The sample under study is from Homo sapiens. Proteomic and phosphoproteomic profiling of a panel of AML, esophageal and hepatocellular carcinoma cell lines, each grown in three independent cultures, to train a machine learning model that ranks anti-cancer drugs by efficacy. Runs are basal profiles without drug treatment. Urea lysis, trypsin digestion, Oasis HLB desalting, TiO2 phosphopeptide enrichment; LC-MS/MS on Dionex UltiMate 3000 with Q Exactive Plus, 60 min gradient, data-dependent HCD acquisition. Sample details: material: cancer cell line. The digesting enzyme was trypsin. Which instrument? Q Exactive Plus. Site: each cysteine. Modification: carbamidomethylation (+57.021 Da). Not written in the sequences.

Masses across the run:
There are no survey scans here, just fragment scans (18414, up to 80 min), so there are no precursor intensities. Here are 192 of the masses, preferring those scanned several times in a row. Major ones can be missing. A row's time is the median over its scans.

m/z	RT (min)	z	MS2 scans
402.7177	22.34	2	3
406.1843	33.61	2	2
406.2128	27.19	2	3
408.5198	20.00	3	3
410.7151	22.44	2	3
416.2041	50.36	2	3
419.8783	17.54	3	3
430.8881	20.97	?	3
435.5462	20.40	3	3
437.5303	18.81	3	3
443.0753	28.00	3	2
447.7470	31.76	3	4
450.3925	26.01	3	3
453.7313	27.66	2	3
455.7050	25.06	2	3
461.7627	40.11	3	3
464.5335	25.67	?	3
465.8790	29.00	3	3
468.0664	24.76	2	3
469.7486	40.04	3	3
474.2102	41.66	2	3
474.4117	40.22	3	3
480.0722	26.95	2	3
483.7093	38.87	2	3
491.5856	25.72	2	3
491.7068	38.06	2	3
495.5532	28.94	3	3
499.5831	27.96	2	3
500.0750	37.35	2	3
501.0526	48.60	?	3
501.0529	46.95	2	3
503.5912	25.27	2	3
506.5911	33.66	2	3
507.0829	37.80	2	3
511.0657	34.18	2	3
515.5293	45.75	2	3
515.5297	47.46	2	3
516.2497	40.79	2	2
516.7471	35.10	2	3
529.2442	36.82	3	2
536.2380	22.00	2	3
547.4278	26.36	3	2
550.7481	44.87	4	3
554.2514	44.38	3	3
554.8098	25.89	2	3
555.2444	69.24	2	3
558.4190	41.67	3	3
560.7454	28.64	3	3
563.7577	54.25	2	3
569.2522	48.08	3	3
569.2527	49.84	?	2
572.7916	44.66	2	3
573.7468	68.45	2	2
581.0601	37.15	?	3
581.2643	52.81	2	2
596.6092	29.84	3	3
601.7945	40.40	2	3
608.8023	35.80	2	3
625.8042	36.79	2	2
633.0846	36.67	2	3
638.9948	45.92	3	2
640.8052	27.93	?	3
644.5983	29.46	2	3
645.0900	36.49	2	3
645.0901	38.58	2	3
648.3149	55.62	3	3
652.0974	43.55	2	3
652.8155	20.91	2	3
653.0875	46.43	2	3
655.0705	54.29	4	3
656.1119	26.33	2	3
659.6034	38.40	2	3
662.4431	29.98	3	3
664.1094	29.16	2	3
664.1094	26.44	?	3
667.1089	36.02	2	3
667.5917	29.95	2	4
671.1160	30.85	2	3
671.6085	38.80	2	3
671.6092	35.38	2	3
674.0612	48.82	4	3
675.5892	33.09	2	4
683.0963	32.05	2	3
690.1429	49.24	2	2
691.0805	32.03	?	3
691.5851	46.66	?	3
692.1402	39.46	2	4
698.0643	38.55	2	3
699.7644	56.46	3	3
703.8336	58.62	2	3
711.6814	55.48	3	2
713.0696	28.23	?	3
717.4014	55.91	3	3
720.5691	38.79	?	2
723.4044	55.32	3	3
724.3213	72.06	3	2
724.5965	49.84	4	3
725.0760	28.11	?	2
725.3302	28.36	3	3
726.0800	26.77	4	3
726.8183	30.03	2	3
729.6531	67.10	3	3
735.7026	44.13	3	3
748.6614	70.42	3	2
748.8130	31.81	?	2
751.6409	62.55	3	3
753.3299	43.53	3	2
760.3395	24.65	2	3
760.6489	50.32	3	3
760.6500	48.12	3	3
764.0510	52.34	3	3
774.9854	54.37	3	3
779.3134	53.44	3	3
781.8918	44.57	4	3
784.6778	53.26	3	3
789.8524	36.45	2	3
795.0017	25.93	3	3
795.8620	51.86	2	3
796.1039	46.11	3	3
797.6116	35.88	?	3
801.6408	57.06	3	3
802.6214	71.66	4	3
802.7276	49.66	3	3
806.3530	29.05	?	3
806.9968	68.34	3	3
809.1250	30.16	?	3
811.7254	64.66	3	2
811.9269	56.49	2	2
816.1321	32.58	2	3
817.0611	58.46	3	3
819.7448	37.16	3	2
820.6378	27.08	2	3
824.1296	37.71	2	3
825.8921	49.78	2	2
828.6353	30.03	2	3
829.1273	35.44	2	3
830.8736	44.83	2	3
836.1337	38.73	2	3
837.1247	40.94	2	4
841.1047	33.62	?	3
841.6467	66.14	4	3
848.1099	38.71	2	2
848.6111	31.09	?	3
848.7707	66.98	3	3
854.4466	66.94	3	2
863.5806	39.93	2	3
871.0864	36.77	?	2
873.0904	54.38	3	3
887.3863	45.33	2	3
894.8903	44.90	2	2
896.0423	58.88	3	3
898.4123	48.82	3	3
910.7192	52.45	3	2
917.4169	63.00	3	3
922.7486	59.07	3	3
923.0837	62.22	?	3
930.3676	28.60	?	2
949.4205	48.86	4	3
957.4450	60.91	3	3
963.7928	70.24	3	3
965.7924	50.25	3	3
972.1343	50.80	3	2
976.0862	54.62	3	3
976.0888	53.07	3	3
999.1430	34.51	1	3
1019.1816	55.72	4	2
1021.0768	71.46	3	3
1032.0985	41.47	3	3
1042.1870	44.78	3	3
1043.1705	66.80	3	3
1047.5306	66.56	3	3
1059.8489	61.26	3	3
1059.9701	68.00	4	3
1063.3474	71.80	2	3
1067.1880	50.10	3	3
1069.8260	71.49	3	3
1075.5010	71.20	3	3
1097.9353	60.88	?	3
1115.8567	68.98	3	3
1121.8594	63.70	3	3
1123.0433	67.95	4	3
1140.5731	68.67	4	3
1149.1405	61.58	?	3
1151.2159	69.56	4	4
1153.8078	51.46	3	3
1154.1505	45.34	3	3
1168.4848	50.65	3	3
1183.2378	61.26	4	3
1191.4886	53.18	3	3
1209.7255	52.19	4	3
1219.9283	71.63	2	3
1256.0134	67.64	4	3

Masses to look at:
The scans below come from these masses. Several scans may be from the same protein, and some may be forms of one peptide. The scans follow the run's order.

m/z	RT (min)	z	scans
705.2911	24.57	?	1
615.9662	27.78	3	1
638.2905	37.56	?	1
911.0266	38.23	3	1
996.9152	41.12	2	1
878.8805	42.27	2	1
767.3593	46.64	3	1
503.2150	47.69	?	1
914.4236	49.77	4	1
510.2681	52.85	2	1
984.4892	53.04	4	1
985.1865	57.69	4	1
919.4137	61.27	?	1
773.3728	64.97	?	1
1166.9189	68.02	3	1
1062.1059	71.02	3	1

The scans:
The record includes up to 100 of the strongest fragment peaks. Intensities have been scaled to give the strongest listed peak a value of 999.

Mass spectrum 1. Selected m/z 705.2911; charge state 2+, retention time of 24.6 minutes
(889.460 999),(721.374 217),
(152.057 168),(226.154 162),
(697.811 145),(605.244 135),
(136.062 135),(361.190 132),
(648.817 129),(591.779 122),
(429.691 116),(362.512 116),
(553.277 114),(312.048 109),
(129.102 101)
Candidate sequences:
- KPS[Phospho]EEEY[Phospho]VIR, 0.60
- something unlisted, 0.40
Fragment annotation:
226.15  b2

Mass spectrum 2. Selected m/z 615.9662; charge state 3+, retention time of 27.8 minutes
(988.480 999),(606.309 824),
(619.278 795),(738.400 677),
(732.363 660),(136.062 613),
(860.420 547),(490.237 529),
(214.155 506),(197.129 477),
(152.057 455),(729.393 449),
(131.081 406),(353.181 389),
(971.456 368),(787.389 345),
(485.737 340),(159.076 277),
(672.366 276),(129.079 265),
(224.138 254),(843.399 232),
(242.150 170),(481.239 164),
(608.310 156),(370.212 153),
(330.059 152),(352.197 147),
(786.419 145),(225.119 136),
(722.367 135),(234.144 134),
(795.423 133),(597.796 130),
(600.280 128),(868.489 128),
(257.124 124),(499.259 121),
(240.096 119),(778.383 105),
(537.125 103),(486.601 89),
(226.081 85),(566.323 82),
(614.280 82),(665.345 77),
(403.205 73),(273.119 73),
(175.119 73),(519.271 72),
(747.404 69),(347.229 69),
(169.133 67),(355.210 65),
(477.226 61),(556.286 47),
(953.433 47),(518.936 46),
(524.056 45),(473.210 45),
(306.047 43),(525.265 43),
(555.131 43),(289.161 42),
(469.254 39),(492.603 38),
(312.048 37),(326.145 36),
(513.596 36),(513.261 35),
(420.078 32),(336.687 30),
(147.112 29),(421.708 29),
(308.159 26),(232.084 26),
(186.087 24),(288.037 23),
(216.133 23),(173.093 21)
Candidate sequences:
- SANPTRPSS[Phospho]PVTSHISK, 0.90
Fragment annotation:
738.40  y14-H3PO4++
131.08  a2
787.39  y14++
159.08  b2
672.37  y6
234.14  y2
795.42  y15-H3PO4++
868.49  y8
778.38  y14-H2O++
273.12  b3
347.23  y3
525.27  y14+++
469.25  y9-H3PO4++
336.69  y6++
147.11  y1
216.13  y2-H2O
Probable co-eluting peptide: QIQQLESNNR (2+), giving y1 175.12, b2 242.15, y2 289.16, y3 403.21, y4 490.24, y5 619.28, y6 732.36, y7 860.42, y8 988.48

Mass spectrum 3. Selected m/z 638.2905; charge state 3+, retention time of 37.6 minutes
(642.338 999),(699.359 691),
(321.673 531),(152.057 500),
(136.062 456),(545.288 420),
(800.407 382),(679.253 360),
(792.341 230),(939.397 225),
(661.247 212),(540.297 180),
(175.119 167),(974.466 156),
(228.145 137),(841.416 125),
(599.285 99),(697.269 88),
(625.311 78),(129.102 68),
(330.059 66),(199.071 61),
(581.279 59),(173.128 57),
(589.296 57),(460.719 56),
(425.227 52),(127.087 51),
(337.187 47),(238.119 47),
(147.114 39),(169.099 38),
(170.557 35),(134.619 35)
Candidate sequences:
- RAS[Phospho]QSSLESSTGPPCIR, 0.85
- RASQS[Phospho]SLESSTGPPCIR, 0.10
Fragment annotation, taking the likeliest candidate:
642.34  y5
699.36  y6
321.67  y5++
545.29  y4
800.41  y7
679.25  b6-H2O
792.34  b7-H2O
939.40  b8
175.12  y1
974.47  y9
228.15  b2
841.42  b8-H3PO4
599.29  b6-H3PO4
697.27  b6
625.31  y5-NH3
425.23  b4-H3PO4

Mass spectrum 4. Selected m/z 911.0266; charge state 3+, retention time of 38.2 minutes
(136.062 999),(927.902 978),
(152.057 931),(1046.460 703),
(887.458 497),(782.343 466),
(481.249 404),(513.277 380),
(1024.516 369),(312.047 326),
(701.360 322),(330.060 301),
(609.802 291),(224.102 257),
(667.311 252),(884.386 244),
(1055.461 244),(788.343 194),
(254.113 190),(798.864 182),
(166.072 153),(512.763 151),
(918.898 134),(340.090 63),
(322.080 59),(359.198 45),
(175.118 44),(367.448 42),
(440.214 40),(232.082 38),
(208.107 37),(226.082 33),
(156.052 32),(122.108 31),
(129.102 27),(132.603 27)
Candidate sequences:
- ATS[Phospho]PSSS[Phospho]VSGDFDDGHHSVSTPGPSR, 0.35
- ATS[Phospho]PSS[Phospho]SVSGDFDDGHHSVSTPGPSR, 0.25
- ATS[Phospho]PSSSVS[Phospho]GDFDDGHHSVSTPGPSR, 0.10
- AT[Phospho]SPSSS[Phospho]VSGDFDDGHHSVSTPGPSR, 0.05
- something unlisted, 0.25
Fragment annotation, taking the likeliest candidate:
927.90  y18++
887.46  y9
513.28  y5
1024.52  y10
701.36  y7
609.80  y12++
667.31  y13++
884.39  y17++
1055.46  y21-H3PO4++
512.76  y10++
918.90  y18-H2O++
340.09  b3
322.08  b3-H2O
175.12  y1

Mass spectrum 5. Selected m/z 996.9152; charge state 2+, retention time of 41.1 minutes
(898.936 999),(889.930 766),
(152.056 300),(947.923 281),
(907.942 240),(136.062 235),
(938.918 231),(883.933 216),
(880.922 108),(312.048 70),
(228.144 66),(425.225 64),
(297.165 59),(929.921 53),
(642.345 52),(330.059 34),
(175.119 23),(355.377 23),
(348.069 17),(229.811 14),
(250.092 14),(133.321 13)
Candidate sequences:
- RAS[Phospho]QSSLES[Phospho]STGPPCIR, 0.20
- RAS[Phospho]QSSLESS[Phospho]TGPPCIR, 0.20
- RAS[Phospho]QS[Phospho]SLESSTGPPCIR, 0.15
- RAS[Phospho]QSS[Phospho]LESSTGPPCIR, 0.15
- something unlisted, 0.30
Fragment annotation, taking the likeliest candidate:
947.92  precursor-H3PO4++
228.14  b2
425.23  b4-H3PO4
297.17  b3-H3PO4
642.35  y5
175.12  y1

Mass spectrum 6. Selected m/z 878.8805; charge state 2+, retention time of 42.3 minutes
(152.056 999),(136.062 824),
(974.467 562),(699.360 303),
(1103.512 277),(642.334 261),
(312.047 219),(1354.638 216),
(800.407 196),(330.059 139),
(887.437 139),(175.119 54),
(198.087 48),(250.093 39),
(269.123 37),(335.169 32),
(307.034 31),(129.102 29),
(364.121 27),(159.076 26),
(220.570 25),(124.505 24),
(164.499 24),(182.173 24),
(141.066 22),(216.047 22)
Relative to scan 3, this peptide measures about 156.10 Da lighter. Shared peaks include that scan's y1, y5, y6, y7 and y9.
Candidate sequences:
- ASQS[Phospho]SLESSTGPPCIR, 0.50
- ASQSS[Phospho]LESSTGPPCIR, 0.40
- AS[Phospho]QSSLESSTGPPCIR, 0.05
Fragment annotation, taking the likeliest candidate:
974.47  y9
699.36  y6
1103.51  y10
642.33  y5
800.41  y7
887.44  y8
175.12  y1
269.12  b3-H2O
159.08  b2
141.07  b2-H2O

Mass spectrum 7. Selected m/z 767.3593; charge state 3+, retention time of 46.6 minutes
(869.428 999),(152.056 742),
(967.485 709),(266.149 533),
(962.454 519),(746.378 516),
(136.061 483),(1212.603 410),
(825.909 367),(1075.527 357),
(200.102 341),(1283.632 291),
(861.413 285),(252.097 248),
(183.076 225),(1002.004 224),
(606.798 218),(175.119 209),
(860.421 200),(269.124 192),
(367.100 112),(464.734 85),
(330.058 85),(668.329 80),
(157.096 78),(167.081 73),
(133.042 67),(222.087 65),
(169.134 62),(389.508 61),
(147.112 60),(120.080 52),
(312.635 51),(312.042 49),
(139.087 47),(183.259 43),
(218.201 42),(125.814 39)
Candidate sequences:
- AQS[Phospho]PVSGPNVAHLTDGATLNDR, 0.99
Fragment annotation:
869.43  y17++
967.49  y19++
962.45  y9
746.38  y7
1212.60  y11
825.91  y16++
1075.53  y10
200.10  b2
1283.63  y12
861.41  y8
183.08  b2-NH3
1002.00  y20-H3PO4++
606.80  y11++
175.12  y1
860.42  y17-H2O++
269.12  b3-H3PO4
367.10  b3

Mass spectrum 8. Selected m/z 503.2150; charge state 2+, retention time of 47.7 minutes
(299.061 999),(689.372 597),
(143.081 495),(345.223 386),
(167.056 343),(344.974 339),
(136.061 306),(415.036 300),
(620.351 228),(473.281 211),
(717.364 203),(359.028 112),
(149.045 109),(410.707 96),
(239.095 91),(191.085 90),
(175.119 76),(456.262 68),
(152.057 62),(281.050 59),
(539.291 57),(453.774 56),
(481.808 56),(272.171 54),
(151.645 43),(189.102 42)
Candidate sequences:
- SMS[Phospho]FQGIR, 0.98
Fragment annotation:
689.37  y6-H3PO4
345.22  y3
620.35  y5
473.28  y4
410.71  y7-H3PO4++
191.09  a2
175.12  y1
456.26  y4-NH3

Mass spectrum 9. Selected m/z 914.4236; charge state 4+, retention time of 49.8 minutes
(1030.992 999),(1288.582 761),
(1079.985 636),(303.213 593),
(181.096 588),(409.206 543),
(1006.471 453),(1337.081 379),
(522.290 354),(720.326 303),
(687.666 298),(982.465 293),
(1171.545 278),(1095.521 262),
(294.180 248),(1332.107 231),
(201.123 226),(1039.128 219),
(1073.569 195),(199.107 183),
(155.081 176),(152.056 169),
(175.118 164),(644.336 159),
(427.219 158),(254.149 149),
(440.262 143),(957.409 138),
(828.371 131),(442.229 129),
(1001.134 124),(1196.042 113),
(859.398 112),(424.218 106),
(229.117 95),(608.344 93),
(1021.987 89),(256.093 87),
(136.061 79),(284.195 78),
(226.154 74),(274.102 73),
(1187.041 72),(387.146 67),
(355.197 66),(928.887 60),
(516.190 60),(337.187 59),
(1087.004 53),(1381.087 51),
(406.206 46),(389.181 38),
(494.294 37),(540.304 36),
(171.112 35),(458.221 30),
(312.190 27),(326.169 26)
Candidate sequences:
- DLPTIPGVTSPSSDEPPMEASQSHLRNS[Phospho]PEDKR, 0.55
- DLPTIPGVTSPSSDEPPMEASQS[Phospho]HLRNSPEDKR, 0.15
- DLPTIPGVTSPSSDEPPMEAS[Phospho]QSHLRNSPEDKR, 0.15
Fragment annotation, taking the likeliest candidate:
1030.99  y18-H3PO4++
1288.58  y23-H3PO4++
1079.99  y18++
303.21  y2
181.10  internal-PT-H2O
409.21  b4-H2O
522.29  b5-H2O
720.33  y18+++
982.47  y17-H3PO4++
1095.52  y19-H3PO4++
294.18  internal-LPT-H2O
1332.11  y24-H3PO4++
201.12  a2
1039.13  y28+++
199.11  internal-PT
155.08  internal-PG
175.12  y1
644.34  y5
427.22  b4
254.15  internal-PGV
442.23  internal-PGVTS
229.12  b2
355.20  internal-PGVT
516.19  internal-PSSDE
1381.09  y24++
540.30  b5
171.11  internal-PT-CO
312.19  internal-LPT
326.17  b3

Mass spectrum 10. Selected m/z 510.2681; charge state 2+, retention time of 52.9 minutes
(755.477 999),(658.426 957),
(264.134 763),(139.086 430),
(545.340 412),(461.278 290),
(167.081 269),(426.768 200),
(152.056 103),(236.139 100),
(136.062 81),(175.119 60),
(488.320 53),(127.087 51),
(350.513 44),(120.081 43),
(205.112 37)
Candidate sequences:
- S[Phospho]PPLGLISR, 0.99
Fragment annotation:
755.48  y7
658.43  y6
264.13  b3-H3PO4
545.34  y5
461.28  precursor-H3PO4++
167.08  b2-H3PO4
426.77  y8++
175.12  y1
488.32  y4

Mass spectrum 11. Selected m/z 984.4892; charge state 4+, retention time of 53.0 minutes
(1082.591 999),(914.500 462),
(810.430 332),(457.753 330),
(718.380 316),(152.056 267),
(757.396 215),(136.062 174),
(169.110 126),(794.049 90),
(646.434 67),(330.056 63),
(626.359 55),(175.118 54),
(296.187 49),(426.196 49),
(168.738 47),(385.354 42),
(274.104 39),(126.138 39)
Candidate sequences:
- RVEIQMPKPAEAPTAPS[Phospho]PAQTLENSEPAPVSQLQSR, 0.40
- RVEIQMPKPAEAPTAPSPAQTLENS[Phospho]EPAPVSQLQSR, 0.10
- RVEIQMPKPAEAPTAPSPAQT[Phospho]LENSEPAPVSQLQSR, 0.05
- something unlisted, 0.45
Fragment annotation, taking the likeliest candidate:
1082.59  y10
914.50  y8
810.43  b15++
457.75  y8++
718.38  y6
757.40  b6
626.36  b5
175.12  y1

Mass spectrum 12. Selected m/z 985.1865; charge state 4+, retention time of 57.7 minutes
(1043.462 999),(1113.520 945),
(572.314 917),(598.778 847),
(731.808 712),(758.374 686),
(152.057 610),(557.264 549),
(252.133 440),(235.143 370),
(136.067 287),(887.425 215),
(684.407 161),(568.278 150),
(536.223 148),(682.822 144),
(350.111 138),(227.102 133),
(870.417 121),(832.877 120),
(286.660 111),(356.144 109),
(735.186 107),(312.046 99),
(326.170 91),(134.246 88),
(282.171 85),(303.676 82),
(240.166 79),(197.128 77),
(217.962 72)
Candidate sequences:
- YVQPPEM[Oxidation]IGPMRPEQFSDEVEPAT[Phospho]PEEGEPATQR, 0.30
- YVQPPEMIGPM[Oxidation]RPEQFSDEVEPAT[Phospho]PEEGEPATQR, 0.30
- something unlisted, 0.40
Fragment annotation, taking the likeliest candidate:
1113.52  y10
572.31  y5
598.78  y11-H3PO4++
731.81  y13++
758.37  y7
557.26  y10++
235.14  a2
887.43  y8
568.28  b5-NH3
682.82  y13-H3PO4++
350.11  internal-PAT[Phospho]
227.10  internal-PE
286.66  y5++
356.14  internal-PEE
326.17  internal-VEP

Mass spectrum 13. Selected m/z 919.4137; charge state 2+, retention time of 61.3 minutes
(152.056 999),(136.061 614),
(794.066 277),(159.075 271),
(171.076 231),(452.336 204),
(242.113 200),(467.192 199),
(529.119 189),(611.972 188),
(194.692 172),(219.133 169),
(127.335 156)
Candidate sequences:
- SATSSSPGS[Phospho]PLHSLETSL, 0.25
- SATSSS[Phospho]PGSPLHSLETSL, 0.15
- SATSSSPGSPLHS[Phospho]LETSL, 0.05
- something unlisted, 0.55
Fragment annotation, taking the likeliest candidate:
159.08  b2
242.11  b3-H2O
219.13  y2

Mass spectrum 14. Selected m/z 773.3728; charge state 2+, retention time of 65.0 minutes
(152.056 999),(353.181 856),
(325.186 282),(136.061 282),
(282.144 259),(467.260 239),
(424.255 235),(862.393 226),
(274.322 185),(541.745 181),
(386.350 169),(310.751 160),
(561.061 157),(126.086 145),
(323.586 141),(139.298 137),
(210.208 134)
Candidate sequences:
- [Gln->pyro-Glu]-QGIAVMTPTVPGS[Phospho]PK, 0.85
- something unlisted, 0.15
Fragment annotation:
353.18  b4
325.19  a4
282.14  b3
467.26  y5-H3PO4
862.39  y8

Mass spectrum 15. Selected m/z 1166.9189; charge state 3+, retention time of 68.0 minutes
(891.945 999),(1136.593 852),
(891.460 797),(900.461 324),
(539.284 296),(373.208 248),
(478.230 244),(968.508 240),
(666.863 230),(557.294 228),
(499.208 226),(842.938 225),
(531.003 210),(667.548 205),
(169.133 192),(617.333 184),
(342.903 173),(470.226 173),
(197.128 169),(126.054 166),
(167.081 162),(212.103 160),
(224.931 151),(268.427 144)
Candidate sequences:
- KILDPNTGEPAPVLSSPPPADVSTFLAFPS[Phospho]PEK, 0.75
- KILDPNTGEPAPVLSSPPPADVST[Phospho]FLAFPSPEK, 0.15
Fragment annotation, taking the likeliest candidate:
1136.59  b11
891.46  y17-H3PO4++
539.28  y5-H3PO4
373.21  y3
478.23  internal-PPPAD
968.51  b9
666.86  b13++
842.94  y16-H3PO4++
169.13  b3-H2O++
617.33  b12++
470.23  internal-PADVS
197.13  internal-PV
212.10  internal-PN

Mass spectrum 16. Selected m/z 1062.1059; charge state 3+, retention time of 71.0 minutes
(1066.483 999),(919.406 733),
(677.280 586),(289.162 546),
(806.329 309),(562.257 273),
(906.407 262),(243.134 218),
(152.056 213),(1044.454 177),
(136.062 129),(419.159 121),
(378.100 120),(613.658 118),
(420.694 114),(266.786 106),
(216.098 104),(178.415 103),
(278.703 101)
Candidate sequences:
- LEEEPSASS[Phospho]PQYACDFNLFLEDSADNR, 0.50
- LEEEPSAS[Phospho]SPQYACDFNLFLEDSADNR, 0.15
- LEEEPS[Phospho]ASSPQYACDFNLFLEDSADNR, 0.15
- LEEEPSASSPQY[Phospho]ACDFNLFLEDSADNR, 0.10
Fragment annotation, taking the likeliest candidate:
1066.48  y9
919.41  y8
677.28  y6
289.16  y2
806.33  y7
562.26  y5
243.13  b2

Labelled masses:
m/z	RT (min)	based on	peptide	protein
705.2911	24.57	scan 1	KPS[Phospho]EEEY[Phospho]VIR (uncertain)	ARHGEF6, if the peptide is right
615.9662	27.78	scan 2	SANPTRPSS[Phospho]PVTSHISK	BAP1
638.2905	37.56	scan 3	RAS[Phospho]QSSLESSTGPPCIR (site uncertain)	RIMS1
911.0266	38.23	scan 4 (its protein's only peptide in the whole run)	ATS[Phospho]PSSS[Phospho]VSGDFDDGHHSVSTPGPSR (only a guess)	PBRM1, if the peptide is right (rests on one peptide)
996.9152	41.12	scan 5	RAS[Phospho]QSSLES[Phospho]STGPPCIR (only a guess)	RIMS1, if the peptide is right
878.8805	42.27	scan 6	ASQS[Phospho]SLESSTGPPCIR (site uncertain)	RIMS1
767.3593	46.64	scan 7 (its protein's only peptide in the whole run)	AQS[Phospho]PVSGPNVAHLTDGATLNDR	VPS13D (rests on one peptide)
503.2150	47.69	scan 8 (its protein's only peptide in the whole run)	SMS[Phospho]FQGIR	DSP (rests on one peptide)
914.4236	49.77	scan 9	DLPTIPGVTSPSSDEPPMEASQSHLRNS[Phospho]PEDKR (site uncertain)	EIF4EBP1
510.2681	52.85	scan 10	S[Phospho]PPLGLISR	MAP3K11
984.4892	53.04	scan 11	RVEIQMPKPAEAPTAPS[Phospho]PAQTLENSEPAPVSQLQSR (only a guess)	SEPTIN9, if the peptide is right
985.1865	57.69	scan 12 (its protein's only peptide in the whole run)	YVQPPEM[Oxidation]IGPMRPEQFSDEVEPAT[Phospho]PEEGEPATQR (only a guess)	GAGE12G (or a close relative), if the peptide is right (rests on one peptide)
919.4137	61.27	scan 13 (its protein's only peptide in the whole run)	SATSSSPGS[Phospho]PLHSLETSL (only a guess)	ATP2B1 (or a close relative), if the peptide is right (rests on one peptide)
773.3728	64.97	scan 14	[Gln->pyro-Glu]-QGIAVMTPTVPGS[Phospho]PK	SHANK2
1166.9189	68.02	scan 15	KILDPNTGEPAPVLSSPPPADVSTFLAFPS[Phospho]PEK (site uncertain)	RANGAP1
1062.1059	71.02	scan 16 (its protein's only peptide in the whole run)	LEEEPSASS[Phospho]PQYACDFNLFLEDSADNR (site uncertain)	ERCC6L (rests on one peptide)

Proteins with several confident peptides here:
- Scans 3 and 6: 2 peptides of Regulating synaptic membrane exocytosis protein 1 (RIMS1, Q86UR5). These scans cover residues 1675-1691 of its 1692 residues. Scan 5 may belong here too.